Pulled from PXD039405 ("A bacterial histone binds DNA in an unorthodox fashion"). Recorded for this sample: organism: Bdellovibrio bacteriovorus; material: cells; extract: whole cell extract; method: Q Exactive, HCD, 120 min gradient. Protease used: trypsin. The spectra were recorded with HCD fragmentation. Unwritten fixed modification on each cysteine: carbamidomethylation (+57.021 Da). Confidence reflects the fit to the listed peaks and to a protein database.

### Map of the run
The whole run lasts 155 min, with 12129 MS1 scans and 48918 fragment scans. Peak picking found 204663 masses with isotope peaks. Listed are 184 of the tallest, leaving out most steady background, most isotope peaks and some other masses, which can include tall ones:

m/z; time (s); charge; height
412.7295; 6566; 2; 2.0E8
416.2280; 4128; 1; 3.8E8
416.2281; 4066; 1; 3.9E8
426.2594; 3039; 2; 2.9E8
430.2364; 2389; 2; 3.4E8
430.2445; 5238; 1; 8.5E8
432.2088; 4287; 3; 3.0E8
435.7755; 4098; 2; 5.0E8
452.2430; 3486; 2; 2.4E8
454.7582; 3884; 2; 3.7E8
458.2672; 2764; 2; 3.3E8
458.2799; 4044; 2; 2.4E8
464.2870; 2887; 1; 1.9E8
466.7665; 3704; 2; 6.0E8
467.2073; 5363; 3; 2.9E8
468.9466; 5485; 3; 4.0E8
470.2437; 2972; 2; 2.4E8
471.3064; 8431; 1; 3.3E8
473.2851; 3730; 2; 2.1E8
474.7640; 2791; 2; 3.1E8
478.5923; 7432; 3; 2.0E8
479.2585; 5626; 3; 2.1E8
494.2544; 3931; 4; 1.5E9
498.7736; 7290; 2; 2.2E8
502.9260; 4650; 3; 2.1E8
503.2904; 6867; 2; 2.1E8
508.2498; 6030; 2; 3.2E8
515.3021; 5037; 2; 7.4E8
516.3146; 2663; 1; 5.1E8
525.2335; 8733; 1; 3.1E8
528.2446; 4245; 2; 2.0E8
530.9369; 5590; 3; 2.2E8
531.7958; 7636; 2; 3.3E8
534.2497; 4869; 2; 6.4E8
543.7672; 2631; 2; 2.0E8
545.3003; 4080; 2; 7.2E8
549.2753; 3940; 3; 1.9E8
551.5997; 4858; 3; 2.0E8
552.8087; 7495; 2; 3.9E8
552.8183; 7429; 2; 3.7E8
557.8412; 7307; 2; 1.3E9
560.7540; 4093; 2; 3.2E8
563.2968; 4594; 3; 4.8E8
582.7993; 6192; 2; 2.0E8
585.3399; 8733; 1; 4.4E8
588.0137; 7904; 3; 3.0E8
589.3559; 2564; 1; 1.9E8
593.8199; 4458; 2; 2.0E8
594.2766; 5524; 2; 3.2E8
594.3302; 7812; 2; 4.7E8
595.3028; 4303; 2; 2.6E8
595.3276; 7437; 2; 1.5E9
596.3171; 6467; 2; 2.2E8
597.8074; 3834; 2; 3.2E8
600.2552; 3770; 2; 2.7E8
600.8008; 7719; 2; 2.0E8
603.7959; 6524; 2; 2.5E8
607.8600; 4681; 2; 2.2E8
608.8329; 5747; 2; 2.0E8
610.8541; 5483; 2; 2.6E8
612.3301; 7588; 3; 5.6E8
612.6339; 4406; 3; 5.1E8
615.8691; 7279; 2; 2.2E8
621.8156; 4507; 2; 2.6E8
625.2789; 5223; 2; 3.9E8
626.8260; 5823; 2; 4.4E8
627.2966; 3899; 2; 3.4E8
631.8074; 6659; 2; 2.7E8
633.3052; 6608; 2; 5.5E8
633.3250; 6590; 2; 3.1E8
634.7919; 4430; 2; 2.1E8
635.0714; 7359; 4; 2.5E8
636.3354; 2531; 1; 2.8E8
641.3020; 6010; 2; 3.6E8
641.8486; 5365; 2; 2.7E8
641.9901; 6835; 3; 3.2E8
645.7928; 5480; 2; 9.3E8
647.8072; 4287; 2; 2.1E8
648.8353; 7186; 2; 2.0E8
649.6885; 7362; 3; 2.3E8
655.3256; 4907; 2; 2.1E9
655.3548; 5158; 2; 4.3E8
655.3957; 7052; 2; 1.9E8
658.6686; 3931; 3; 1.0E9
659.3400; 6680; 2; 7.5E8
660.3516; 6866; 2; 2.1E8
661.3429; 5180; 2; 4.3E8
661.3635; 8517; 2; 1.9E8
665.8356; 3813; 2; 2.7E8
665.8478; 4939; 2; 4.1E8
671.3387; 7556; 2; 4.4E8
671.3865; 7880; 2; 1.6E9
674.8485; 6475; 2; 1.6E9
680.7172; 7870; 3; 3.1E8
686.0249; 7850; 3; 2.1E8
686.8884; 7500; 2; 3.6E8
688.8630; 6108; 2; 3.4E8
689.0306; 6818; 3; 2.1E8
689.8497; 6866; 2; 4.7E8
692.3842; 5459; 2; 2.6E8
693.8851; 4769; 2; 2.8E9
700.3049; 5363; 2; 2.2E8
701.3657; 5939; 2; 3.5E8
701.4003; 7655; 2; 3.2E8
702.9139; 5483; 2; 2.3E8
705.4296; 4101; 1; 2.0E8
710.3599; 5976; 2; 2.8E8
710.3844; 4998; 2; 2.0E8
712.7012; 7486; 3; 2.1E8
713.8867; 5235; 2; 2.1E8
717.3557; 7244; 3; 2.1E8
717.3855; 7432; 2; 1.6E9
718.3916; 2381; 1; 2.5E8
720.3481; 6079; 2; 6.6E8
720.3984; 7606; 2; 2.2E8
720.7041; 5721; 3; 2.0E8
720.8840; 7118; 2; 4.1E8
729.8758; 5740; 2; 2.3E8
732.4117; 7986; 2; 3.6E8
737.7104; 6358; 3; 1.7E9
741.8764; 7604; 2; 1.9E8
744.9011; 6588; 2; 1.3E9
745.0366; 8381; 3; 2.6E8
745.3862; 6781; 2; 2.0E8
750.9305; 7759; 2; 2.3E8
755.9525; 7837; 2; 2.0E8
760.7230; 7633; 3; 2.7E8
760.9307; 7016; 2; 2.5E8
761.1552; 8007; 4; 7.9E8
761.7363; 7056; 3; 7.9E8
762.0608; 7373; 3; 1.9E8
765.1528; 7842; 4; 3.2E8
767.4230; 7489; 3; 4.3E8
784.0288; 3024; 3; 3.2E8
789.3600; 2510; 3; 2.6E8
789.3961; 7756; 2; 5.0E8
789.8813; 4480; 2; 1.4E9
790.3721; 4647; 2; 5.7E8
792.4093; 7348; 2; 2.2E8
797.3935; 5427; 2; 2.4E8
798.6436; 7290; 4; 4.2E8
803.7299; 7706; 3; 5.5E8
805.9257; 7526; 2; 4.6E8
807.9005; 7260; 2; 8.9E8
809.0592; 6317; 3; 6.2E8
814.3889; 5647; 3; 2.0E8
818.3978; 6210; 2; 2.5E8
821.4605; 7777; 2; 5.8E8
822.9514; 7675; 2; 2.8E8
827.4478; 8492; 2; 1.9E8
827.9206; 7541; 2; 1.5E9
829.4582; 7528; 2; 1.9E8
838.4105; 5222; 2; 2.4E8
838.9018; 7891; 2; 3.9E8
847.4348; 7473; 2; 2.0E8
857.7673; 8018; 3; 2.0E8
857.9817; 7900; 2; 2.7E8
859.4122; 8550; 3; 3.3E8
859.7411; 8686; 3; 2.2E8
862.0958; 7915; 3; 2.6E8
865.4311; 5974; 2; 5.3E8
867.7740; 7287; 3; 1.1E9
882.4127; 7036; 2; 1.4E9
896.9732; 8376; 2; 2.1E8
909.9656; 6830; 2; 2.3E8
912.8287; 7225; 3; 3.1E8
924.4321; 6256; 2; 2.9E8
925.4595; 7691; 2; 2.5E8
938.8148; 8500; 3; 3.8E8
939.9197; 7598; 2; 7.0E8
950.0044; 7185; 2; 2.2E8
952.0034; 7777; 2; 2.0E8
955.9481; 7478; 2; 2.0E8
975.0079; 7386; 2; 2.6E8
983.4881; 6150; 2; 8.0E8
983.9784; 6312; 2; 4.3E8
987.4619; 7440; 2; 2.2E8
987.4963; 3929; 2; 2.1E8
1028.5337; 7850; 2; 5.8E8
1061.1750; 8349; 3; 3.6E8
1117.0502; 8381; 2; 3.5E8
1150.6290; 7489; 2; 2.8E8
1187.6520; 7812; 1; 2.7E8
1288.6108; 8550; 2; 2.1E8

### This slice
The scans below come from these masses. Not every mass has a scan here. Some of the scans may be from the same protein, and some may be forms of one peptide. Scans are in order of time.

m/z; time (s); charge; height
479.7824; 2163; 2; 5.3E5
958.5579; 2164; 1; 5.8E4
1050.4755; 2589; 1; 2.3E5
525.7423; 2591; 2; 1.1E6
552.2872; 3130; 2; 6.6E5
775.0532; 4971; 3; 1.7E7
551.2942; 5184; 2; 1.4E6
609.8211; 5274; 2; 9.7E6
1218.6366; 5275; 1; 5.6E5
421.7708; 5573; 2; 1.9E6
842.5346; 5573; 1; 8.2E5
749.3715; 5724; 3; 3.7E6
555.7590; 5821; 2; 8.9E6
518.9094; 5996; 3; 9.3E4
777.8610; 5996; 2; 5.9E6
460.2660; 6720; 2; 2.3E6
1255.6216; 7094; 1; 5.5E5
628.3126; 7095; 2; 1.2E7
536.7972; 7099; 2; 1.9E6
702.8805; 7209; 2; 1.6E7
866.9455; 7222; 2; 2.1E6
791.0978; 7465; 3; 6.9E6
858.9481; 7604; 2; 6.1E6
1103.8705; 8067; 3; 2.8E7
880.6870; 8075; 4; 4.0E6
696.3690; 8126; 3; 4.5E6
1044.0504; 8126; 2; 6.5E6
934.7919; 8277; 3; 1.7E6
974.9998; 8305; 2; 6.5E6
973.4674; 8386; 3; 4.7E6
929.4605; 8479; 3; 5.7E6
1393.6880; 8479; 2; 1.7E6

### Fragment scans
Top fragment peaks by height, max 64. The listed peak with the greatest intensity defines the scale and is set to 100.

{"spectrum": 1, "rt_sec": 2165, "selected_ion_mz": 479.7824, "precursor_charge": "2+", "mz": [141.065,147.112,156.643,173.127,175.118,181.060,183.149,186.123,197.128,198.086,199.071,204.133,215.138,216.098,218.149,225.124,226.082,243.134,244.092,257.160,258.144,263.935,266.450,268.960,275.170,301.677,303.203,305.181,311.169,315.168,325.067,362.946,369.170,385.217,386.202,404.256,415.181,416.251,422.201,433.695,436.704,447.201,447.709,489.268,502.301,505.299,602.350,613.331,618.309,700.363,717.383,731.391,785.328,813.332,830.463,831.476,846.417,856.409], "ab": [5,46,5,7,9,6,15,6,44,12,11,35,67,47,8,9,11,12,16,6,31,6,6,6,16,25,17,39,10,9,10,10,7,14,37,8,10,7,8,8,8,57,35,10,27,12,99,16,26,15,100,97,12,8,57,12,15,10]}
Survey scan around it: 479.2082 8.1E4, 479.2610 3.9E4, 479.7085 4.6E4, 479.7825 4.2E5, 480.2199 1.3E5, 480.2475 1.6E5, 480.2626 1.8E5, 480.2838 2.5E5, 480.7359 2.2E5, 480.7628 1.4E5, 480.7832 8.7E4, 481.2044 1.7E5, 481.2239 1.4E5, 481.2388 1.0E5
Fragment matches: {"147.11": "y1", "186.12": "y2-H2O", "204.13": "y2", "303.20": "y3", "415.18": "int(EGEV)", "489.27": "y5", "618.31": "y6", "731.39": "y7", "830.46": "y8"}
Proposed peptide: KVIEGEVGK (prob. 0.99)
From: Putative cytochrome c biogenesis protein (Bd1604, Q6MMM2)
Apparently also in the isolation window: NEDPTVGTK (2+), giving b2 244.09, y3 305.18, y5 505.30, y6 602.35, y8 846.42

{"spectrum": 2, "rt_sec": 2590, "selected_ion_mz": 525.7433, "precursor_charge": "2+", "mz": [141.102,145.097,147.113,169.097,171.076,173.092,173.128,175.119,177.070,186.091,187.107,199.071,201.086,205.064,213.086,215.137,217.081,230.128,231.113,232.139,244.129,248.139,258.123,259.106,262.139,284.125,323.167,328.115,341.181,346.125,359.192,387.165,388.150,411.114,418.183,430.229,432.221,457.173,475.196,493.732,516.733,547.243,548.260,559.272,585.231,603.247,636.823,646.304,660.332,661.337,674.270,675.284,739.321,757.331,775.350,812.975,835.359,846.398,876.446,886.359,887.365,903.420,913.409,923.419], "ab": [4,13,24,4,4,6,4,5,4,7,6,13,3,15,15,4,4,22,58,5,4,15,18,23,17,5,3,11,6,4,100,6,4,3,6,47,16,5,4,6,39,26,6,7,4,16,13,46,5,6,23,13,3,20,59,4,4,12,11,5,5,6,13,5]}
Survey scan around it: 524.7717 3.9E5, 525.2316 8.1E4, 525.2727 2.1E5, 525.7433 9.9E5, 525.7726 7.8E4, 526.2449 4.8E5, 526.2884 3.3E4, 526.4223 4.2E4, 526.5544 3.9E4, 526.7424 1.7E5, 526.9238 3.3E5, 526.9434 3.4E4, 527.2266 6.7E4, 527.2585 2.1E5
Fragment matches: {"141.10": "int(AP-CO)", "147.11": "y1", "169.10": "int(AP)", "173.09": "int(EA-CO)", "199.07": "int(ES-H2O)", "201.09": "int(EA)", "213.09": "int(PD)", "217.08": "int(ES)", "244.13": "y2-H2O", "248.14": "a2", "258.12": "b2-H2O", "259.11": "b2-NH3", "262.14": "y2", "284.13": "int(APD)", "328.12": "int(ESE-H2O)", "341.18": "y3-H2O", "346.13": "int(ESE)", "359.19": "y3", "387.17": "b3-H2O", "388.15": "b3-NH3", "430.23": "y4", "516.73": "precursor-H2O++", "559.27": "y5", "646.30": "y6", "757.33": "y7-H2O", "775.35": "y7", "886.36": "b8-H2O", "887.37": "b8-H2O isotope"}
Proposed peptide: QFESEAPDK (prob. 0.99)
From: Lipoprotein (Bd1581, Q6MMP5)
Apparently also in the isolation window: M[Oxidation]GADIDAEGR (2+), giving y1 175.12, b2 205.06, y2 232.14, y4 432.22, y5 547.24, y6 660.33, y8 846.40, y9 903.42

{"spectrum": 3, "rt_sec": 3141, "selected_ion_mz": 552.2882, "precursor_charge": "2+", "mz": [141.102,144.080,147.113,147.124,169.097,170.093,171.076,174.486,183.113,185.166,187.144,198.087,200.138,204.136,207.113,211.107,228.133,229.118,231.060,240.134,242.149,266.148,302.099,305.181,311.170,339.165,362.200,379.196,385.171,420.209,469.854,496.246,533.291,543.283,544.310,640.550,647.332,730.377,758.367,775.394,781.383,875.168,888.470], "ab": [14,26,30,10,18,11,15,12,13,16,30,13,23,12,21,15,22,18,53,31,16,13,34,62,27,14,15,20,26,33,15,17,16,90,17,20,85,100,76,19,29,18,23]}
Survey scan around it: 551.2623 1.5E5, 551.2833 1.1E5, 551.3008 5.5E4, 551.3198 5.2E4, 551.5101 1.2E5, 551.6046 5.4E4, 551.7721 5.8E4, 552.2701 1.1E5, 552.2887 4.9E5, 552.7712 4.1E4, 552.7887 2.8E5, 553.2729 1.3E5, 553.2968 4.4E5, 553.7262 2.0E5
Fragment matches: {"147.11": "y1", "198.09": "b2-H2O", "200.14": "y2-H2O", "228.13": "int(NL)", "229.12": "int(LD)", "242.15": "int(LQ)", "305.18": "y3", "311.17": "b3-H2O", "379.20": "y7-H2O++", "420.21": "y4", "533.29": "y5", "543.28": "precursor-H2O++", "647.33": "y6", "758.37": "y7-NH3", "775.39": "y7", "781.38": "b7-H2O", "888.47": "y8"}
Proposed peptide: QSLQNLDSAK (prob. 0.99)
From: Transcriptional regulator, LysR family (Bd0897, Q6MPF8)

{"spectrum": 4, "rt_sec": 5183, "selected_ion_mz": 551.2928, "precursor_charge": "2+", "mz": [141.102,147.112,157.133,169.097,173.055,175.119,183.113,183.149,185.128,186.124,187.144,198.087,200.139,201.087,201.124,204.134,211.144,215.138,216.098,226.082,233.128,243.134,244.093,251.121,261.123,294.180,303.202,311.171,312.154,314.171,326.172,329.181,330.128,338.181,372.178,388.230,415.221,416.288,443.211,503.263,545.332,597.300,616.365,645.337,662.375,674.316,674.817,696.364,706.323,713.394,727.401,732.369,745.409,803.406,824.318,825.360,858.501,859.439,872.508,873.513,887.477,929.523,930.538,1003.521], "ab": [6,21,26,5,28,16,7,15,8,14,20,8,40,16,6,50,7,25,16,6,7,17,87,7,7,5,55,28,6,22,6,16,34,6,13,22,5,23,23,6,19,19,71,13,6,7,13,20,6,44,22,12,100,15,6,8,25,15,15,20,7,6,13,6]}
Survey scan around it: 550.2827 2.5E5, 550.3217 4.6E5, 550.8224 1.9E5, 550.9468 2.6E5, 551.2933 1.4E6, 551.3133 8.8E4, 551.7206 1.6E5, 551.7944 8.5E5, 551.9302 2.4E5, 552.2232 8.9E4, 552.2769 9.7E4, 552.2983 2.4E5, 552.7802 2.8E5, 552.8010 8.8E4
Fragment matches: {"147.11": "y1", "157.13": "int(AL-CO)", "173.06": "b2", "185.13": "int(AL)", "186.12": "y2-H2O", "201.09": "int(EA)", "204.13": "y2", "215.14": "int(LE-CO)", "216.10": "a3", "226.08": "b3-H2O", "243.13": "int(LE)", "244.09": "b3", "303.20": "y3", "314.17": "int(ALE)", "330.13": "int(EAE)", "416.29": "y4", "443.21": "int(LEAE)", "545.33": "y5", "616.37": "y6", "727.40": "y7-H2O", "745.41": "y7", "858.50": "y8", "929.52": "y9"}
Proposed peptide: GDALEAEIVGK (prob. 0.99)
From: Fumarylacetoacetase-like C-terminal domain-containing protein (Bd1253, Q6MNK0)
Apparently also in the isolation window: HSIPTCEIPLDVGGR (3+), giving y1 175.12, b3 338.18, y4 388.23, y7 713.39, b7 825.36

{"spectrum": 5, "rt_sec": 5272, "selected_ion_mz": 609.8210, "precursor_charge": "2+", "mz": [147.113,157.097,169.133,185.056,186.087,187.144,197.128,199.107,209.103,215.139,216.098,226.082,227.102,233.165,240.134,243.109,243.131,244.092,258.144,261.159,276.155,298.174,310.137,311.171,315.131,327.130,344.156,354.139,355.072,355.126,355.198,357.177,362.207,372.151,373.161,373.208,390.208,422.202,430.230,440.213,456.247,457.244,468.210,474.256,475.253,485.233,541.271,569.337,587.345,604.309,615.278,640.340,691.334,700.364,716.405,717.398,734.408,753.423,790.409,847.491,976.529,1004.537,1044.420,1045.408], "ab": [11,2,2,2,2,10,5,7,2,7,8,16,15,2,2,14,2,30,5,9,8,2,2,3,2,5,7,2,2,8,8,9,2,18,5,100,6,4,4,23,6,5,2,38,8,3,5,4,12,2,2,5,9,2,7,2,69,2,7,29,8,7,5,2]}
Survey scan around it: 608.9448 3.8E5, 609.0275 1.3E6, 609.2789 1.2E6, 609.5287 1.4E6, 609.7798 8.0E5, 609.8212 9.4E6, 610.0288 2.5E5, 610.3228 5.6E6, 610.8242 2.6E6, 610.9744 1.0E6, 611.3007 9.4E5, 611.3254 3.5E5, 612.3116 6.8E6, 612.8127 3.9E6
Fragment matches: {"147.11": "y1", "186.09": "int(AN)", "187.14": "int(LT-CO)", "197.13": "int(LT-H2O)", "199.11": "int(TP)", "215.14": "int(LT)", "216.10": "int(NE-CO)", "226.08": "b3-NH3", "227.10": "int(PE)", "233.17": "int(IF-CO)", "243.11": "b3", "244.09": "int(NE)", "258.14": "y2-H2O", "261.16": "int(IF)", "276.16": "y2", "315.13": "int(ANE)", "344.16": "a4", "354.14": "b4-H2O", "355.13": "b4-NH3", "355.20": "y3-H2O", "357.18": "int(NEI)", "362.21": "int(FLT)", "372.15": "b4", "373.21": "y3", "456.25": "y4-H2O", "468.21": "b5-NH3", "474.26": "y4", "485.23": "b5", "587.35": "y5", "615.28": "b6-NH3", "734.41": "y6", "847.49": "y7", "976.53": "y8"}
Proposed peptide: GANEIFLTPEK (prob. 0.99)
From: Putative cytochrome c biogenesis protein (Bd1604, Q6MMM2)

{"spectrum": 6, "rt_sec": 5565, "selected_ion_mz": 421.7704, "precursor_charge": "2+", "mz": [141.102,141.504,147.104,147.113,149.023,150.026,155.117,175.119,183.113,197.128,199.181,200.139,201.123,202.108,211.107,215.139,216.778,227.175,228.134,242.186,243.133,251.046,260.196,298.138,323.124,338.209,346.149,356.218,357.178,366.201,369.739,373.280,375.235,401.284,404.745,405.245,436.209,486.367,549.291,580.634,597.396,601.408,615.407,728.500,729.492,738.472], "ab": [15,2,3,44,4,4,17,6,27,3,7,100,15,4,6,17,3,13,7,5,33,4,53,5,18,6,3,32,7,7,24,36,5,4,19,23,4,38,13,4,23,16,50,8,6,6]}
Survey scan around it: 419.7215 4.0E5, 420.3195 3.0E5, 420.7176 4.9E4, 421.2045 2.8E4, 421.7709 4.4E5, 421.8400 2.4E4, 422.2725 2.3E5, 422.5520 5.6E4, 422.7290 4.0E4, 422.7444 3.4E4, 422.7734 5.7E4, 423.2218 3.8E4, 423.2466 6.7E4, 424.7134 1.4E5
Fragment matches: {"147.11": "y1", "199.18": "int(II-CO)", "200.14": "a2", "211.11": "b2-NH3", "215.14": "int(LE-CO)", "227.18": "int(II)", "228.13": "b2", "242.19": "y2-H2O", "243.13": "int(LE)", "260.20": "y2", "338.21": "int(LEI-H2O)", "356.22": "int(LEI)", "357.18": "b3", "373.28": "y3", "486.37": "y4", "597.40": "y5-H2O", "615.41": "y5", "728.50": "y6"}
Proposed peptide: NLEIILK (prob. 0.99)
From: Fumarylacetoacetase-like C-terminal domain-containing protein (Bd1253, Q6MNK0)

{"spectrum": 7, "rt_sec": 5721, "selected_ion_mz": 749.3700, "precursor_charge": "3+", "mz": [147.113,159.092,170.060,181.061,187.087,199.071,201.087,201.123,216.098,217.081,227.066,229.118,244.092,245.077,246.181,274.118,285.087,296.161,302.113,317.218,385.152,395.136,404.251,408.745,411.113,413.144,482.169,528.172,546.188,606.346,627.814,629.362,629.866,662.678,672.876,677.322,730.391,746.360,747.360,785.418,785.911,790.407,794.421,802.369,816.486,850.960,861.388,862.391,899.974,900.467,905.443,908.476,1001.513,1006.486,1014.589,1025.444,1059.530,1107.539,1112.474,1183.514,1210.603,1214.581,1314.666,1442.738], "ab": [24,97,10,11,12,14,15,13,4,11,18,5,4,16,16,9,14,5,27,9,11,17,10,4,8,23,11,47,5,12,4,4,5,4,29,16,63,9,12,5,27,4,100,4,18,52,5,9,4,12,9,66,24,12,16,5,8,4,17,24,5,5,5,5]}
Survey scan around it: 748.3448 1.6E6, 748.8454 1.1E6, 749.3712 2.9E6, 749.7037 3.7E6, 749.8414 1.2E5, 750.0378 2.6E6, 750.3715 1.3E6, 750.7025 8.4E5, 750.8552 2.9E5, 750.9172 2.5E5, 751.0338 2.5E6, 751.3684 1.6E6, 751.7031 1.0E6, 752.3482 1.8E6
Fragment matches: {"147.11": "y1", "159.09": "imm. W", "201.12": "int(DL-CO)", "216.10": "int(QD-CO)", "217.08": "a2", "227.07": "b2-H2O", "229.12": "int(DL)", "244.09": "int(QD)", "245.08": "b2", "246.18": "y2", "274.12": "int(DW-CO)", "296.16": "int(PTP)", "302.11": "int(DW)", "317.22": "y3", "404.25": "y4", "408.75": "y8++", "413.14": "b3-H2O", "528.17": "b4-H2O", "546.19": "b4", "606.35": "y6", "629.36": "y12++", "629.87": "y12++ isotope", "672.88": "y13++", "730.39": "y14++", "785.42": "y15-H2O++", "785.91": "y15-NH3++", "794.42": "y15++", "816.49": "y8", "850.96": "y16++", "908.48": "y17++", "1001.51": "y18++", "1014.59": "y10", "1442.74": "y14-NH3"}
Proposed peptide: EDWDLQDSSRPTPLTTSAVK (prob. 0.99)
From: Putative cytochrome c biogenesis protein (Bd1604, Q6MMM2)

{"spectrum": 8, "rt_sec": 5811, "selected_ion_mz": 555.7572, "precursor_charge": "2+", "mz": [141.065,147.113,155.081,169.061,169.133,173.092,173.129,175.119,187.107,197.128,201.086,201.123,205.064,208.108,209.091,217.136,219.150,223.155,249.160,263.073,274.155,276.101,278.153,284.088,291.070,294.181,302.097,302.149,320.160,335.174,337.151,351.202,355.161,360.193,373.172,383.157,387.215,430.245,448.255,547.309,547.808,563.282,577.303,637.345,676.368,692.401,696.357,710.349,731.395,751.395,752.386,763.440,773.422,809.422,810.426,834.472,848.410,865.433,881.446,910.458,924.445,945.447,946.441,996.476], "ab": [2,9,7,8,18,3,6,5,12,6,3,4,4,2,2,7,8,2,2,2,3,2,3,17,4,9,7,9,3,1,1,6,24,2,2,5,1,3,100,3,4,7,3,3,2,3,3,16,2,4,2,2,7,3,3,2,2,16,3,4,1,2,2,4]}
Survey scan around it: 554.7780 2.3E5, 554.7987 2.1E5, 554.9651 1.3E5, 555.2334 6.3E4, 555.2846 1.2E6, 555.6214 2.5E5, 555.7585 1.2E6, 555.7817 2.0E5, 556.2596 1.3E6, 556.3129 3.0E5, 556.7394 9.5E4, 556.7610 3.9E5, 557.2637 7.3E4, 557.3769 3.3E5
Fragment matches: {"147.11": "y1", "155.08": "int(PG)", "169.06": "b2-H2O", "284.09": "b3-H2O", "294.18": "y2", "302.10": "b3", "302.15": "int(PGF)", "351.20": "y3", "383.16": "b4-H2O", "430.25": "y4-H2O", "448.26": "y4", "563.28": "y5", "710.35": "y6", "809.42": "y7", "924.45": "y8"}
Proposed peptide: EGDVFDPGFK (prob. 0.99)
From: Putative cytochrome c biogenesis protein (Bd1604, Q6MMM2)

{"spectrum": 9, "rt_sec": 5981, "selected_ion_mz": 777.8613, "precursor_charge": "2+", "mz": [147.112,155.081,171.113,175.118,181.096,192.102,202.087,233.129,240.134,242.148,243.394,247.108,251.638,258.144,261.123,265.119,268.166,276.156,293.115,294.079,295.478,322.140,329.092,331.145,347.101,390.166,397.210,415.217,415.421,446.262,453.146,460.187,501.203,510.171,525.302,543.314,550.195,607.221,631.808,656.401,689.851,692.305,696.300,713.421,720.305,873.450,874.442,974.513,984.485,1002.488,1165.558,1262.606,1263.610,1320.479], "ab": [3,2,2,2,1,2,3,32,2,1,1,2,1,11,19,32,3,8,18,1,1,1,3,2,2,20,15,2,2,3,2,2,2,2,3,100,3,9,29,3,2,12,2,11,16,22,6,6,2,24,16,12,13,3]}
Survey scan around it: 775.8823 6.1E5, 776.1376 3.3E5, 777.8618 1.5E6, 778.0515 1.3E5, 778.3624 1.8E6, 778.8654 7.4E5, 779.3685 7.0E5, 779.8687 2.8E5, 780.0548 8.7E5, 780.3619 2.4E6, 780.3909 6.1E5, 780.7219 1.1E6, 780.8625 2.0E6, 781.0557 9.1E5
Fragment matches: {"147.11": "y1", "155.08": "int(PG)", "171.11": "int(GI)", "233.13": "int(PY-CO)", "258.14": "y2-H2O", "261.12": "int(PY)", "265.12": "a2", "268.17": "int(GIP)", "276.16": "y2", "293.12": "b2", "329.09": "int(ECG-H2O)", "331.15": "int(CGI)", "347.10": "int(ECG)", "390.17": "b3", "397.21": "int(PGIE)", "446.26": "y4", "453.15": "int(YEC)", "460.19": "int(ECGI)", "525.30": "y5-H2O", "543.31": "y5", "550.20": "int(PYEC)", "607.22": "int(PYECG)", "631.81": "y11++", "656.40": "y6", "713.42": "y7", "720.31": "int(PYECGI)", "873.45": "y8", "984.49": "y9-H2O", "1002.49": "y9", "1165.56": "y10", "1262.61": "y11", "1263.61": "y11 isotope"}
Proposed peptide: YEPYECGIPGIEK (prob. 0.99)
From: NADH-quinone oxidoreductase subunit (nuoA, Q6MGN2)

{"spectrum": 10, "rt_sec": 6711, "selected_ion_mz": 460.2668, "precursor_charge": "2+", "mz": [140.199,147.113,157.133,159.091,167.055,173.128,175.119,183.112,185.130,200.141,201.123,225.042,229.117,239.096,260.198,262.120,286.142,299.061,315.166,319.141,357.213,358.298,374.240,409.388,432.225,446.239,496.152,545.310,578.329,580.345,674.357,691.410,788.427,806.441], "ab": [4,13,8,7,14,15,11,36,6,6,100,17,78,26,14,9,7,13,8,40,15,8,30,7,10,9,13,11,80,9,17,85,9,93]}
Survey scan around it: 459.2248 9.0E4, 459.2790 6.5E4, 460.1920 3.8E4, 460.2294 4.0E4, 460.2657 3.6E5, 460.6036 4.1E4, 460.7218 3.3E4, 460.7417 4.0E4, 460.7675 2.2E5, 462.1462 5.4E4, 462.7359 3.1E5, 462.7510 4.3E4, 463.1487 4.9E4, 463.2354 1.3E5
Fragment matches: {"147.11": "y1", "201.12": "a2", "229.12": "b2", "260.20": "y2", "262.12": "int(FN)", "286.14": "int(DLG)", "319.14": "int(GFN)", "357.21": "y3-NH3", "374.24": "y3", "432.23": "int(LGFN)", "578.33": "y5", "691.41": "y6", "788.43": "y7-H2O", "806.44": "y7"}
Proposed peptide: IDLGFNLK (prob. 0.99)
From: Putative cytochrome c biogenesis protein (Bd1604, Q6MMM2)

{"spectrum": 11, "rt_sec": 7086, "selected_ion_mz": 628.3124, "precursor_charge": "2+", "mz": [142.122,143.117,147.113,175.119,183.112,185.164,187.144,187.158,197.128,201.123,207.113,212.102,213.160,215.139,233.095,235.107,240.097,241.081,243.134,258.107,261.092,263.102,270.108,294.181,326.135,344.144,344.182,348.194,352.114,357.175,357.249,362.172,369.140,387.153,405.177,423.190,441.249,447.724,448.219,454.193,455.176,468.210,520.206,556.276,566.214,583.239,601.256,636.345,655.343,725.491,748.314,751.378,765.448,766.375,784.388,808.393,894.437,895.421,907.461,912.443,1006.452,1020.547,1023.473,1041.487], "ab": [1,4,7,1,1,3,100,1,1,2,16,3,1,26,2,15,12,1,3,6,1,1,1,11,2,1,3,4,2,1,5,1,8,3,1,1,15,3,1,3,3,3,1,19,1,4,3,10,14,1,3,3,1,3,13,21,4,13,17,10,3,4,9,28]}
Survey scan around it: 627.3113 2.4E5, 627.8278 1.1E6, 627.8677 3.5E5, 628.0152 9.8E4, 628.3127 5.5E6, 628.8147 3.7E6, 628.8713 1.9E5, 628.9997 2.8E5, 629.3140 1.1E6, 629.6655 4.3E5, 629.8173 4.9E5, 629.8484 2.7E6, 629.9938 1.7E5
Fragment matches: {"147.11": "y1", "187.14": "a2", "197.13": "b2-H2O", "215.14": "b2", "235.11": "int(DF-CO)", "240.10": "int(EQ-H2O)", "243.13": "int(LE)", "258.11": "int(EQ)", "263.10": "int(DF)", "294.18": "y2", "326.14": "int(EVD-H2O)", "344.14": "int(EVD)", "344.18": "b3", "357.18": "int(QEV)", "362.17": "int(VDF)", "369.14": "int(EQE-H2O)", "387.15": "int(EQE)", "441.25": "y3", "447.72": "y7-H2O++", "556.28": "y4", "655.34": "y5", "766.38": "y6-H2O", "784.39": "y6", "894.44": "y7-H2O", "895.42": "y7-NH3", "912.44": "y7", "1023.47": "y8-H2O", "1041.49": "y8"}
Proposed peptide: TLEQEVDFFK (prob. 0.99)
From: Putative cytochrome c biogenesis protein (Bd1604, Q6MMM2)

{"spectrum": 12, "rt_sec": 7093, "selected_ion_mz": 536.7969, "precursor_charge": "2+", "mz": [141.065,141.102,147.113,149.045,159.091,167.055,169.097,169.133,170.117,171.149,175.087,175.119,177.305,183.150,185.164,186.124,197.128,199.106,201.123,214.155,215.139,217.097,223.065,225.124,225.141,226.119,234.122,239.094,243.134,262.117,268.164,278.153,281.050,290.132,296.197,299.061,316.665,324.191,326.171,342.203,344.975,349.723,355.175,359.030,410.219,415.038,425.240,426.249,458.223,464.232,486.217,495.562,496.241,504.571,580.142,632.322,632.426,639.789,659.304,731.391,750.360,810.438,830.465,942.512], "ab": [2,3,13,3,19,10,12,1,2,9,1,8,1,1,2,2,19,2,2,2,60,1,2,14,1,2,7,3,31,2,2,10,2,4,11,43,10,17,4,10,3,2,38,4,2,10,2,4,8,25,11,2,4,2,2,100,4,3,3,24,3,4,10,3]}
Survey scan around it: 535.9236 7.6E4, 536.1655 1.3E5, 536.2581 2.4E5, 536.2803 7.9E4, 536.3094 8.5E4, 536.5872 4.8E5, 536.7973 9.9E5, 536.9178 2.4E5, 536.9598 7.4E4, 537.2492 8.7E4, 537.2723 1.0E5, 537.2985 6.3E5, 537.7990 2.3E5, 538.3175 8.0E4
Fragment matches: {"141.10": "int(PA-CO)", "147.11": "y1", "159.09": "imm. W", "169.10": "int(PA)", "169.13": "int(VP-CO)", "197.13": "int(VP)", "215.14": "a2", "225.12": "b2-H2O", "243.13": "b2", "268.16": "int(VPA)", "278.15": "y2", "296.20": "int(VVP)", "316.67": "y5++", "324.19": "b3-H2O", "342.20": "b3", "355.18": "int(PAW)", "464.23": "y3", "486.22": "int(PAWM)", "632.32": "y5", "731.39": "y6", "830.47": "y7"}
Proposed peptide: ELVVPAWMK (prob. 0.99)
From: Fumarylacetoacetase-like C-terminal domain-containing protein (Bd1253, Q6MNK0)

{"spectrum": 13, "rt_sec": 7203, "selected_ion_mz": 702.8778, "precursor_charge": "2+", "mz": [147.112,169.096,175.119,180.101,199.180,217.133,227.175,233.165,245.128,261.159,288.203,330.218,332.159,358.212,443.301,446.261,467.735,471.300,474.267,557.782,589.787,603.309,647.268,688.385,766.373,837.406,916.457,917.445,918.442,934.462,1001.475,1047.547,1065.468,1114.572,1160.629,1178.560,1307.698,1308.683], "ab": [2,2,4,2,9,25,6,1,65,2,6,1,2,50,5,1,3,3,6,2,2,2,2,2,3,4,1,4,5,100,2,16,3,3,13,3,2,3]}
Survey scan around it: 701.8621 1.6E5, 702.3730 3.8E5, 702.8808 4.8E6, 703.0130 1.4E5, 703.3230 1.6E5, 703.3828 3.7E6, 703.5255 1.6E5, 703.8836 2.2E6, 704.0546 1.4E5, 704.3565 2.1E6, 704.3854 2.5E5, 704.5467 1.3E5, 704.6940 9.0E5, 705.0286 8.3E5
Fragment matches: {"169.10": "int(PA)", "175.12": "y1", "199.18": "int(II-CO)", "217.13": "a2", "227.18": "int(II)", "233.17": "int(FI-CO)", "245.13": "b2", "261.16": "int(FI)", "288.20": "y2", "330.22": "a3", "332.16": "int(PAY)", "358.21": "b3", "443.30": "a4", "467.74": "y8++", "471.30": "b4", "474.27": "y4", "603.31": "y5", "647.27": "int(PAYEGE)", "766.37": "y6", "837.41": "y7", "916.46": "y8-H2O", "934.46": "y8", "1047.55": "y9", "1160.63": "y10", "1307.70": "y11"}
Proposed peptide: PFIIPAYEGEIR (prob. 0.99)
From: Putative cytochrome c biogenesis protein (Bd1604, Q6MMM2)

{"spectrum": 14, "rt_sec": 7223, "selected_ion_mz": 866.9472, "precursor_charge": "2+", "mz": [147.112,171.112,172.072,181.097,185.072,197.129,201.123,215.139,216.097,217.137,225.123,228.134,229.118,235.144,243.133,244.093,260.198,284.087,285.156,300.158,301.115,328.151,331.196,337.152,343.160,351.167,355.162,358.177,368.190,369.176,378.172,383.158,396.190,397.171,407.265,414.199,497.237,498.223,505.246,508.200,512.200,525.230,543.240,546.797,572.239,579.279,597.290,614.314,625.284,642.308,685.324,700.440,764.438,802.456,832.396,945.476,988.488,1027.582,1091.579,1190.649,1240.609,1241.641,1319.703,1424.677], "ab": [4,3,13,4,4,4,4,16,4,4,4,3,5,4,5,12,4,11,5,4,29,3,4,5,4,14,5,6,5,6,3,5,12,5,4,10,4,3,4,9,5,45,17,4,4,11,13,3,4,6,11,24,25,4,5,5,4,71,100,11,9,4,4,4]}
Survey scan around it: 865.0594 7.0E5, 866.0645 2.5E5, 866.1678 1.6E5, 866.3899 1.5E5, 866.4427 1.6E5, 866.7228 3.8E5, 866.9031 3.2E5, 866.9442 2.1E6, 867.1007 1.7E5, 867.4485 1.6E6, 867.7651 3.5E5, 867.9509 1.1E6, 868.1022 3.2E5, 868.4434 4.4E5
Fragment matches: {"147.11": "y1", "171.11": "int(LG)", "172.07": "int(GN)", "197.13": "int(VP)", "201.12": "int(EV-CO)", "215.14": "a2", "216.10": "int(NE-CO)", "225.12": "b2-H2O", "229.12": "int(EV)", "243.13": "b2", "244.09": "int(NE)", "260.20": "y2", "285.16": "int(LGN)", "300.16": "b3", "301.12": "int(GNE)", "328.15": "int(PTE)", "343.16": "int(NEV)", "358.18": "int(PM[Oxidation]I)", "396.19": "b4-H2O", "397.17": "b4-NH3", "407.27": "y3", "414.20": "b4", "505.25": "int(PM[Oxidation]IF)", "525.23": "b5-H2O", "543.24": "b5", "572.24": "int(PTEPM[Oxidation])", "614.31": "a6", "625.28": "b6-NH3", "642.31": "b6", "685.32": "int(PTEPM[Oxidation]I)", "700.44": "y6-CH4SO", "764.44": "y6", "1027.58": "y9-CH4SO", "1091.58": "y9", "1190.65": "y10", "1319.70": "y11"}
Proposed peptide: ELGNEVPTEPM[Oxidation]IFLK (prob. 0.99)
From: Fumarylacetoacetase-like C-terminal domain-containing protein (Bd1253, Q6MNK0)

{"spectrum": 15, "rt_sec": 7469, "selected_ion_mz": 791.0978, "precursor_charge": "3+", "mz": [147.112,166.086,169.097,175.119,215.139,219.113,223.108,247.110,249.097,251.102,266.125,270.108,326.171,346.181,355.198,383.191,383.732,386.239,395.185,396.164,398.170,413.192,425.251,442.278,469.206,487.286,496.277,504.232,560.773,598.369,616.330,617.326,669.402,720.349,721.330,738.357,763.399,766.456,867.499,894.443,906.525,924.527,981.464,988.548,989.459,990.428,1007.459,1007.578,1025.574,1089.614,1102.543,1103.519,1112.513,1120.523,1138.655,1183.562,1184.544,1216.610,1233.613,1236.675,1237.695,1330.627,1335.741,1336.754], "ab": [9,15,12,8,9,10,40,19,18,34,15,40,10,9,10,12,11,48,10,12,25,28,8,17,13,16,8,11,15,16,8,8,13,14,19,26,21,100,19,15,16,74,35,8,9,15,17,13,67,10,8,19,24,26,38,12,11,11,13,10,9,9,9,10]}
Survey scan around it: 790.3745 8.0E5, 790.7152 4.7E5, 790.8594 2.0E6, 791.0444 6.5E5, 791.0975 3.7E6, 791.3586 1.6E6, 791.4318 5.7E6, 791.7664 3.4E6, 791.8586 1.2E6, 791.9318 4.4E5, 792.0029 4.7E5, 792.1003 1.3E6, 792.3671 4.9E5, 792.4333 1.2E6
Fragment matches: {"169.10": "int(PA)", "175.12": "y1", "215.14": "int(LT)", "247.11": "b4-NH3++", "249.10": "b2-NH3", "266.13": "b2", "270.11": "int(PGD)", "326.17": "int(PVE)", "383.19": "int(VEPG)", "383.73": "y8++", "395.19": "b3-H2O", "396.16": "b3-NH3", "413.19": "b3", "425.25": "y4-NH3", "442.28": "y4", "496.28": "int(PGDLL)", "504.23": "b9++", "560.77": "b10++", "598.37": "y6", "669.40": "y7", "720.35": "b6-H2O", "721.33": "b6-NH3", "738.36": "b6", "766.46": "y8", "867.50": "y9", "924.53": "y10", "990.43": "b9-NH3", "1007.46": "b9", "1025.57": "y11", "1102.54": "b10-H2O", "1103.52": "b10-NH3", "1138.66": "y12", "1216.61": "b11-NH3", "1233.61": "b11"}
Proposed peptide: QHFPVEPGDLLLTGTPAGVGPIR (prob. 0.99)
From: Fumarylacetoacetase-like C-terminal domain-containing protein (Bd1253, Q6MNK0)

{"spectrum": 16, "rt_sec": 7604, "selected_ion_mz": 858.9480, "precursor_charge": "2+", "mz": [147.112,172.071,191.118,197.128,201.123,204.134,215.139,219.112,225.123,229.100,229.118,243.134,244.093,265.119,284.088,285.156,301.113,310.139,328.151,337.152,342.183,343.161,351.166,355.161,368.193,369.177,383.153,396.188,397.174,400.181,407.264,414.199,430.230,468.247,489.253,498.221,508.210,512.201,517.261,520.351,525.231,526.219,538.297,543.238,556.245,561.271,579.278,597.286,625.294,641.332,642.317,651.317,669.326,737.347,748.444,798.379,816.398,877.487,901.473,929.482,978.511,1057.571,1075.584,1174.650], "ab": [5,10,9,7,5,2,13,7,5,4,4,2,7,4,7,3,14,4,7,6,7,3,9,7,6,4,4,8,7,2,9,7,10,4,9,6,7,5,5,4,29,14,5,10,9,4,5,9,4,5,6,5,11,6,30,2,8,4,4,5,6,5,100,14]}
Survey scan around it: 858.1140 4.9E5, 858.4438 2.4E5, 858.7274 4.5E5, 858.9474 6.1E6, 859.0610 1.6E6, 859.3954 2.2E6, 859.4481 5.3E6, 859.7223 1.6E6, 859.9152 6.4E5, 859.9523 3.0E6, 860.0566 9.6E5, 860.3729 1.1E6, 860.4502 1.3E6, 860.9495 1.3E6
Compared with scan 14, the neutral mass is about 16.00 Da lighter. Recurring here: that scan's b2, b4, b5, b6, y1 and y3. Shifted by that mass: scan 14's y6 to 748.44, y9 to 1075.58, y10 to 1174.65.
Fragment matches: {"147.11": "y1", "172.07": "int(GN)", "197.13": "int(VP)", "201.12": "int(EV-CO)", "215.14": "a2", "225.12": "b2-H2O", "229.10": "int(PM)", "229.12": "int(EV)", "243.13": "b2", "244.09": "int(NE)", "285.16": "int(LGN)", "301.11": "int(GNE)", "310.14": "int(PTE-H2O)", "328.15": "int(PTE)", "342.18": "int(PMI)", "343.16": "int(NEV)", "396.19": "b4-H2O", "397.17": "b4-NH3", "400.18": "int(GNEV)", "407.26": "y3", "414.20": "b4", "489.25": "int(PMIF)", "520.35": "y4", "525.23": "b5-H2O", "526.22": "b5-NH3", "538.30": "y9++", "543.24": "b5", "556.25": "int(PTEPM)", "642.32": "b6", "669.33": "int(PTEPMI)", "748.44": "y6", "877.49": "y7", "1057.57": "y9-H2O", "1075.58": "y9", "1174.65": "y10"}
Proposed peptide: ELGNEVPTEPMIFLK (prob. 0.99)
From: Fumarylacetoacetase-like C-terminal domain-containing protein (Bd1253, Q6MNK0)

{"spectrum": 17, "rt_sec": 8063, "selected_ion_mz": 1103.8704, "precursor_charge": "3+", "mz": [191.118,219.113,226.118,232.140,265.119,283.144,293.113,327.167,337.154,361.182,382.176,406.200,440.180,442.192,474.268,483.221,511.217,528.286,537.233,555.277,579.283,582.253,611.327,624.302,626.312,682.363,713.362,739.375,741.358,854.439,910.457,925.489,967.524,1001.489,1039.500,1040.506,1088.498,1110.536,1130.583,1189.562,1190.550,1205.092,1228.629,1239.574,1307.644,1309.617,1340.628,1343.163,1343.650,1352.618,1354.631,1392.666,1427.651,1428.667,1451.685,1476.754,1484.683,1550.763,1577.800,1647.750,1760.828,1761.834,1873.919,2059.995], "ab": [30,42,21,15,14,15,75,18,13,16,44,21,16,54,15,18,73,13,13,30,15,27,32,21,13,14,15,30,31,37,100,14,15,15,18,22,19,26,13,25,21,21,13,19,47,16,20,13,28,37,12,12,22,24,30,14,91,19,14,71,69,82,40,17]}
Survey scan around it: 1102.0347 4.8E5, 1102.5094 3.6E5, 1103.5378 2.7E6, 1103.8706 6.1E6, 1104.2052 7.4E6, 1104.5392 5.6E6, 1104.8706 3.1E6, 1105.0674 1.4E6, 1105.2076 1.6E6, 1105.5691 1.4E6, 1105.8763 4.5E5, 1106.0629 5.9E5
Fragment matches: {"361.18": "y6-H2O++", "624.30": "b7-NH3", "682.36": "y5", "739.38": "y6", "1001.49": "b10", "1040.51": "y18++", "1088.50": "y9", "1189.56": "y10", "1352.62": "y11", "1451.69": "y12", "1550.76": "y13", "1760.83": "y15-H2O", "1761.83": "y15-NH3"}
Proposed peptide: VGIGEANNFVQTAETDIVVYTSFDGDRYTK (prob. 0.90)
From: Putative cytochrome c biogenesis protein (Bd1604, Q6MMM2)
Apparently also in the isolation window: AFYEIAPQTDLWILYGSTEAEPMAHIEGR (3+), giving b2 219.11, y2 232.14, b3 382.18, y4 474.27, b4 511.22, y5 611.33, y8 910.46, y9 1039.50, y10 1110.54, y12 1340.63, y14 1484.68, y15 1647.75, y17 1873.92, y18 2060.00

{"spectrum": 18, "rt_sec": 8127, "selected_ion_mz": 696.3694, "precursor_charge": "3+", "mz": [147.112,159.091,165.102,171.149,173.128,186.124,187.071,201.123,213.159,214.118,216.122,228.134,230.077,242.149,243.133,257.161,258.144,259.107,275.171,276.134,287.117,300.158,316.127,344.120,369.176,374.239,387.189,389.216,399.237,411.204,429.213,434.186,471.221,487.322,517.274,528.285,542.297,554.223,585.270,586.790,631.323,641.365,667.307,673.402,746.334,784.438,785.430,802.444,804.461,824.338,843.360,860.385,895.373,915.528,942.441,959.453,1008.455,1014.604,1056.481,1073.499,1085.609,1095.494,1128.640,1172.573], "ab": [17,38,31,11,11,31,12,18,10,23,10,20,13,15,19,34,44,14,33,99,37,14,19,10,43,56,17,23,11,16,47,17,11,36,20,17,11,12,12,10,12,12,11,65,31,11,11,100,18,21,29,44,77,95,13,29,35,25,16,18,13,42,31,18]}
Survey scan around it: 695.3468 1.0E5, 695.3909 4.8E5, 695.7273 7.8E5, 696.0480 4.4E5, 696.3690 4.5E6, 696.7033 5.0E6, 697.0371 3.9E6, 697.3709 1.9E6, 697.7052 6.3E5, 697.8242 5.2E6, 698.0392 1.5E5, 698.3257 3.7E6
Fragment matches: {"147.11": "y1", "159.09": "imm. W", "186.12": "int(NV-CO)", "213.16": "int(VI)", "214.12": "int(NV)", "228.13": "int(VQ)", "230.08": "int(ND)", "242.15": "int(QL)", "243.13": "int(IE)", "257.16": "y2-H2O", "258.14": "y2-NH3", "259.11": "b2-NH3", "275.17": "y2", "276.13": "b2", "316.13": "int(EW)", "344.12": "int(NDN)", "374.24": "y3", "389.22": "b3", "399.24": "int(WLV)", "411.20": "int(IEW-H2O)", "429.21": "int(IEW)", "471.22": "int(LQND)", "487.32": "y4", "517.27": "b4", "542.30": "int(IEWL)", "631.32": "b5", "673.40": "y5", "784.44": "y6-H2O", "802.44": "y6", "843.36": "b7-NH3", "860.39": "b7", "915.53": "y7", "942.44": "b8-NH3", "959.45": "b8", "1014.60": "y8", "1056.48": "b9-NH3", "1073.50": "b9", "1128.64": "y9", "1172.57": "b10"}
Proposed peptide: FQLQNDNVNVIEWLVQK (prob. 0.99)
From: Putative cytochrome c biogenesis protein (Bd1604, Q6MMM2)

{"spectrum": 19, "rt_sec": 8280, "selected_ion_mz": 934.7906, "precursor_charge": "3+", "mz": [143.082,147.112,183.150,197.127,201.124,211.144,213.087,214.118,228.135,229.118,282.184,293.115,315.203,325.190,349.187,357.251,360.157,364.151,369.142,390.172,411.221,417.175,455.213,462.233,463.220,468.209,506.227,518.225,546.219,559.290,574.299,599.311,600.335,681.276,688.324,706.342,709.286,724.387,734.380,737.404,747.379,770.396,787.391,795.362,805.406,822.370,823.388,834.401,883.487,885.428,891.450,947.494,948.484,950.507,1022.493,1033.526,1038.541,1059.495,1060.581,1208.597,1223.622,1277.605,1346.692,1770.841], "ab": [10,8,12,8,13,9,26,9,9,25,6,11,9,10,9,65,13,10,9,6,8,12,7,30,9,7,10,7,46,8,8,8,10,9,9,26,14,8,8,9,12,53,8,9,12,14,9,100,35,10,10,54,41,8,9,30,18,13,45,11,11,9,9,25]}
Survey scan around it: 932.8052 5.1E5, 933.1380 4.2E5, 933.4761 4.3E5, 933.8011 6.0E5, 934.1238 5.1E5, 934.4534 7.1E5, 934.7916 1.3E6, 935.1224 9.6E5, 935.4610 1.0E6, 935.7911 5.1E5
Fragment matches: {"143.08": "b2", "147.11": "y1", "214.12": "b3", "357.25": "y3", "360.16": "int(PDF)", "364.15": "int(AYE)", "417.18": "int(PDFG)", "463.22": "int(GEYL)", "506.23": "b5", "546.22": "int(PDFGE)", "600.34": "y5", "688.32": "b7-H2O", "706.34": "b7", "709.29": "int(PDFGEY)", "747.38": "y6", "787.39": "b8-H2O", "805.41": "b8", "834.40": "y7", "883.49": "y8-CH4SO", "947.49": "y8", "1033.53": "b10", "1060.58": "y9", "1223.62": "y10"}
Proposed peptide: AAAYESLVEVPDFGEYLISM[Oxidation]NEPLK isolated at M+1 (prob. 0.99)
From: Putative cytochrome c biogenesis protein (Bd1604, Q6MMM2)

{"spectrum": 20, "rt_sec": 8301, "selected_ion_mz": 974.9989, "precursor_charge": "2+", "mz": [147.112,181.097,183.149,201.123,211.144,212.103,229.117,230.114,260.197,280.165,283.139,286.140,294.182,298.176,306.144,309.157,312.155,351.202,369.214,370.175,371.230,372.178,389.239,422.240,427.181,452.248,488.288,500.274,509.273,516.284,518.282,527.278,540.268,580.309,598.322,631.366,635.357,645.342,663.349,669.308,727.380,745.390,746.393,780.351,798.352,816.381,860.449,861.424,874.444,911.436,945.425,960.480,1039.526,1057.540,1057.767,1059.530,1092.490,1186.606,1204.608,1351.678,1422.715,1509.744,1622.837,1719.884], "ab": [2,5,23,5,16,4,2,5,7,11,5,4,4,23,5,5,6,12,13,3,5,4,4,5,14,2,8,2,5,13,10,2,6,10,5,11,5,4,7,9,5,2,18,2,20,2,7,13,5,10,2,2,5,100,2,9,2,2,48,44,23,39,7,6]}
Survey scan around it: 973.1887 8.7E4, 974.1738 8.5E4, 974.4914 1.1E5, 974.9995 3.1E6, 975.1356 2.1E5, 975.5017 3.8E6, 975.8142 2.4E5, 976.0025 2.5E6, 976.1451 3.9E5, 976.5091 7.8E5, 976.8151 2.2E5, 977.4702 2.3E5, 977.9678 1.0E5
Fragment matches: {"147.11": "y1", "183.15": "int(PL-CO)", "201.12": "int(LS)", "211.14": "int(PL)", "212.10": "b3-H2O", "229.12": "int(DL)", "230.11": "b3", "260.20": "y2", "280.17": "int(PLS-H2O)", "298.18": "int(PLS)", "306.14": "int(SAF)", "309.16": "b4-H2O", "312.16": "int(PVD)", "369.21": "int(PLSA)", "371.23": "y3-H2O", "372.18": "int(LEE)", "389.24": "y3", "422.24": "b5-H2O", "427.18": "int(PVDD)", "500.27": "y4-H2O", "509.27": "b6-H2O", "516.28": "int(PLSAF)", "518.28": "y4", "527.28": "b6", "540.27": "int(PVDDL)", "580.31": "b7-H2O", "598.32": "b7", "631.37": "y5", "663.35": "int(PLSAFF)", "669.31": "int(PVDDLE)", "727.38": "b8-H2O", "745.39": "b8", "746.39": "y6", "860.45": "y15++", "861.42": "y7", "874.44": "b9-H2O", "960.48": "y8", "1039.53": "y9-H2O", "1057.54": "y9", "1186.61": "y10-H2O", "1204.61": "y10", "1351.68": "y11", "1422.72": "y12", "1509.74": "y13", "1622.84": "y14", "1719.88": "y15"}
Proposed peptide: GATPLSAFFPVDDLEELK (prob. 0.99)
From: Fumarylacetoacetase-like C-terminal domain-containing protein (Bd1253, Q6MNK0)

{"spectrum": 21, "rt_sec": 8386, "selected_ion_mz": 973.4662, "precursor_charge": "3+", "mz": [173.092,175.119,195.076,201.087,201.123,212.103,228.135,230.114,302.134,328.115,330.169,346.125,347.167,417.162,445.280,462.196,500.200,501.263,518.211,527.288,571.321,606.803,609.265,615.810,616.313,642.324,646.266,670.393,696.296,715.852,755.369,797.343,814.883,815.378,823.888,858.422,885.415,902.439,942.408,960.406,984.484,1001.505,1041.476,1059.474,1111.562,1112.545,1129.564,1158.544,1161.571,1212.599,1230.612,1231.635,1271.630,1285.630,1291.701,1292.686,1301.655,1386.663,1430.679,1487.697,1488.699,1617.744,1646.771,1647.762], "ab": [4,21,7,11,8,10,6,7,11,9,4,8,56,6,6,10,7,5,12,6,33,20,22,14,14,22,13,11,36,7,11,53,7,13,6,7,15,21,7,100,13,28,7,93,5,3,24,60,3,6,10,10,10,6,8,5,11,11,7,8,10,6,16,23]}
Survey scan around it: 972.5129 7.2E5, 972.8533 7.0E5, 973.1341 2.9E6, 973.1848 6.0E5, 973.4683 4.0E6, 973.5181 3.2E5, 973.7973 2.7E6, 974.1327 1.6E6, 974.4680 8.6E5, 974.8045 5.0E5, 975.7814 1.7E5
Fragment matches: {"173.09": "int(TA)", "175.12": "y1", "201.09": "int(EA)", "212.10": "int(QT-H2O)", "228.14": "int(VQ)", "230.11": "int(QT)", "302.13": "int(TAE)", "328.12": "int(ETD-H2O)", "330.17": "int(TDI)", "346.13": "int(ETD)", "347.17": "y3", "417.16": "int(AETD)", "462.20": "y4", "527.29": "b6", "609.27": "y5", "696.30": "y6", "755.37": "b8", "797.34": "y7", "885.42": "b9-NH3", "902.44": "b9", "960.41": "y8", "984.48": "b10-NH3", "1001.51": "b10", "1041.48": "y9-H2O", "1059.47": "y9", "1111.56": "b11-H2O", "1112.55": "b11-NH3", "1129.56": "b11", "1158.54": "y10", "1212.60": "b12-H2O", "1230.61": "b12", "1271.63": "y11", "1301.66": "b13", "1386.66": "y12", "1430.68": "b14", "1487.70": "y13", "1488.70": "y13 isotope", "1646.77": "b16", "1647.76": "b16 isotope"}
Proposed peptide: VGIGEANNFVQTAETDIVVYTSFDGDR isolated at M+1 (prob. 0.99)
From: Putative cytochrome c biogenesis protein (Bd1604, Q6MMM2)

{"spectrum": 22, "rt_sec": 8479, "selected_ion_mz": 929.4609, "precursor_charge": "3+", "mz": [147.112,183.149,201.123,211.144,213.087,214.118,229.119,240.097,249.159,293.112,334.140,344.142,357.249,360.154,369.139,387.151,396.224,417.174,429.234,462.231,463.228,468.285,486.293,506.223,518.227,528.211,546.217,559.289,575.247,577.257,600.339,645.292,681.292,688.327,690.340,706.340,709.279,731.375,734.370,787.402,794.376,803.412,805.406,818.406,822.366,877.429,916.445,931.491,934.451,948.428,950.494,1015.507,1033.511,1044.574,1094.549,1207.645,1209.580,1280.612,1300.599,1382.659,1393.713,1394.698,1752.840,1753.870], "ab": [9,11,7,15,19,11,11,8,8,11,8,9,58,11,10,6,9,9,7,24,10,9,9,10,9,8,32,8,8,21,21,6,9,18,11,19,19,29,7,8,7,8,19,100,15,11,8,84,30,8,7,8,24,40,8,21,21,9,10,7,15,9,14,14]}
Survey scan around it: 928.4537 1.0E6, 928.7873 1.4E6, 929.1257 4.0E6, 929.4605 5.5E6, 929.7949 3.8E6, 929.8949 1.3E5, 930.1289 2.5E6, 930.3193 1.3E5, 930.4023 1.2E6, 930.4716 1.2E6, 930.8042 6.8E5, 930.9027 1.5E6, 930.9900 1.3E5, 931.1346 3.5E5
Fragment matches: {"147.11": "y1", "183.15": "int(PL-CO)", "201.12": "int(SL)", "211.14": "int(PL)", "213.09": "int(PD)", "214.12": "b3", "229.12": "int(VE)", "293.11": "int(YE)", "334.14": "int(FGE)", "357.25": "y3", "360.15": "int(PDF)", "417.17": "int(PDFG)", "429.23": "int(ESLV)", "468.29": "y4-H2O", "486.29": "y4", "506.22": "b5", "546.22": "int(PDFGE)", "575.25": "b6-H2O", "600.34": "y5", "688.33": "b7-H2O", "706.34": "b7", "709.28": "int(PDFGEY)", "731.38": "y6", "787.40": "b8-H2O", "805.41": "b8", "818.41": "y7", "916.45": "b9-H2O", "931.49": "y8", "934.45": "b9", "1015.51": "b10-H2O", "1033.51": "b10", "1044.57": "y9", "1207.65": "y10", "1393.71": "y12", "1752.84": "y15"}
Proposed peptide: AAAYESLVEVPDFGEYLISMNEPLK isolated at M+1 (prob. 0.99)
From: Putative cytochrome c biogenesis protein (Bd1604, Q6MMM2)

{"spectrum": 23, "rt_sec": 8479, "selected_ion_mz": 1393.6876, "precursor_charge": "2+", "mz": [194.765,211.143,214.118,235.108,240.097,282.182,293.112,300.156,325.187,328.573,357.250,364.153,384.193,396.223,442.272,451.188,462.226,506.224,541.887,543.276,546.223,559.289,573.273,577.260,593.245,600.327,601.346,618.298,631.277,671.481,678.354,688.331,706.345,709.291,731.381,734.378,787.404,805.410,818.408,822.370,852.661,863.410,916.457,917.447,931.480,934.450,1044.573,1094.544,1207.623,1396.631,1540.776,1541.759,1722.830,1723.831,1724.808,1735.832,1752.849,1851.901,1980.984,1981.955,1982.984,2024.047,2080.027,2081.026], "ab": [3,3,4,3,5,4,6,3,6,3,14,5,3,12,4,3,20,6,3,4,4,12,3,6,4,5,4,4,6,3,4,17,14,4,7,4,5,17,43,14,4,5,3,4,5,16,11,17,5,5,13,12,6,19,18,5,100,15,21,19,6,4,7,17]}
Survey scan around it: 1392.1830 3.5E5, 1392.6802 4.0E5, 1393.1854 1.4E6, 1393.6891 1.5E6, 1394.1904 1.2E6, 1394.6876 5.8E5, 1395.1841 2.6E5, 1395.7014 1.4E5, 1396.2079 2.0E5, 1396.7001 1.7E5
Fragment matches: {"211.14": "int(PL)", "214.12": "b3", "235.11": "int(AY)", "293.11": "int(YE)", "357.25": "y3", "506.22": "b5", "546.22": "int(PDFGE)", "593.25": "b6", "600.33": "y5", "688.33": "b7-H2O", "706.35": "b7", "731.38": "y6", "787.40": "b8-H2O", "805.41": "b8", "818.41": "y7", "916.46": "b9-H2O", "917.45": "y16-H2O++", "931.48": "y8", "934.45": "b9", "1044.57": "y9", "1207.62": "y10", "1540.78": "y13", "1735.83": "y15-NH3", "1752.85": "y15", "1851.90": "y16", "1980.98": "y17", "2080.03": "y18", "2081.03": "y18 isotope"}
Proposed peptide: AAAYESLVEVPDFGEYLISMNEPLK isolated at M+1 (prob. 0.99)
From: Putative cytochrome c biogenesis protein (Bd1604, Q6MMM2)

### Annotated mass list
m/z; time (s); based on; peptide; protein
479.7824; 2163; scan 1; KVIEGEVGK; Putative cytochrome c biogenesis protein (Q6MMM2)
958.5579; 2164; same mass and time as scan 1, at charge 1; KVIEGEVGK; Putative cytochrome c biogenesis protein (Q6MMM2)
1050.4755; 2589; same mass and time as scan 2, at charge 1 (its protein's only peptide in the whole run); QFESEAPDK; Lipoprotein (Q6MMP5) (rests on one peptide)
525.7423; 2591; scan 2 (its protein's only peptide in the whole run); QFESEAPDK; Lipoprotein (Q6MMP5) (rests on one peptide)
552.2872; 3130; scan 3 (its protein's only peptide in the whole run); QSLQNLDSAK; Transcriptional regulator, LysR family (Q6MPF8) (rests on one peptide)
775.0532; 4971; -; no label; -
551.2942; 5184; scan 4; GDALEAEIVGK; Fumarylacetoacetase-like C-terminal domain-containing protein (Q6MNK0)
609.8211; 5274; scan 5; GANEIFLTPEK; Putative cytochrome c biogenesis protein (Q6MMM2)
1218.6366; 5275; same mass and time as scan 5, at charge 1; GANEIFLTPEK; Putative cytochrome c biogenesis protein (Q6MMM2)
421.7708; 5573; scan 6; NLEIILK; Fumarylacetoacetase-like C-terminal domain-containing protein (Q6MNK0)
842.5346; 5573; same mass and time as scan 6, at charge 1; NLEIILK; Fumarylacetoacetase-like C-terminal domain-containing protein (Q6MNK0)
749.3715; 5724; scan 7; EDWDLQDSSRPTPLTTSAVK; Putative cytochrome c biogenesis protein (Q6MMM2)
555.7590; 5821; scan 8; EGDVFDPGFK; Putative cytochrome c biogenesis protein (Q6MMM2)
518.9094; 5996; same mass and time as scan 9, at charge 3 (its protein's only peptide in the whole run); YEPYECGIPGIEK; nuoA (rests on one peptide)
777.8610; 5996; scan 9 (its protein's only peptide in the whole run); YEPYECGIPGIEK; nuoA (rests on one peptide)
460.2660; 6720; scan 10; IDLGFNLK; Putative cytochrome c biogenesis protein (Q6MMM2)
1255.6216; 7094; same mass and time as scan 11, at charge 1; TLEQEVDFFK; Putative cytochrome c biogenesis protein (Q6MMM2)
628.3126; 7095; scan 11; TLEQEVDFFK; Putative cytochrome c biogenesis protein (Q6MMM2)
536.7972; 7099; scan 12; ELVVPAWMK; Fumarylacetoacetase-like C-terminal domain-containing protein (Q6MNK0)
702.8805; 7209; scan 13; PFIIPAYEGEIR; Putative cytochrome c biogenesis protein (Q6MMM2)
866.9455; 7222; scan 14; ELGNEVPTEPM[Oxidation]IFLK; Fumarylacetoacetase-like C-terminal domain-containing protein (Q6MNK0)
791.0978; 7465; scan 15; QHFPVEPGDLLLTGTPAGVGPIR; Fumarylacetoacetase-like C-terminal domain-containing protein (Q6MNK0)
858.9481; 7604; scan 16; ELGNEVPTEPMIFLK; Fumarylacetoacetase-like C-terminal domain-containing protein (Q6MNK0)
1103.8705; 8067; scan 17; VGIGEANNFVQTAETDIVVYTSFDGDRYTK; Putative cytochrome c biogenesis protein (Q6MMM2)
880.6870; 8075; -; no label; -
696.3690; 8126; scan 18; FQLQNDNVNVIEWLVQK; Putative cytochrome c biogenesis protein (Q6MMM2)
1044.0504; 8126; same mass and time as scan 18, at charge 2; FQLQNDNVNVIEWLVQK; Putative cytochrome c biogenesis protein (Q6MMM2)
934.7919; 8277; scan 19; AAAYESLVEVPDFGEYLISM[Oxidation]NEPLK isolated at M+1; Putative cytochrome c biogenesis protein (Q6MMM2)
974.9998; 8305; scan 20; GATPLSAFFPVDDLEELK; Fumarylacetoacetase-like C-terminal domain-containing protein (Q6MNK0)
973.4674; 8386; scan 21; VGIGEANNFVQTAETDIVVYTSFDGDR isolated at M+1; Putative cytochrome c biogenesis protein (Q6MMM2)
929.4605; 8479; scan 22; AAAYESLVEVPDFGEYLISMNEPLK isolated at M+1; Putative cytochrome c biogenesis protein (Q6MMM2)
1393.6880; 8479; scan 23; AAAYESLVEVPDFGEYLISMNEPLK isolated at M+1; Putative cytochrome c biogenesis protein (Q6MMM2)

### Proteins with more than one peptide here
- Scans 1, 5, 7, 8, 10, 11, 13, 17, 18, 19, 21, 22 and 23: 11 peptides of Putative cytochrome c biogenesis protein (Bd1604, Q6MMM2). These scans cover residues 117-156, 164-175, 188-196, 203-219, 245-255, 278-287, 303-322, 356-363 and 378-402 of its 471 residues.
- Scans 4, 6, 12, 14, 15, 16 and 20: 6 peptides of Fumarylacetoacetase-like C-terminal domain-containing protein (Bd1253, Q6MNK0). These scans cover residues 18-32, 43-51, 102-126, 153-175 and 177-187 of its 195 residues.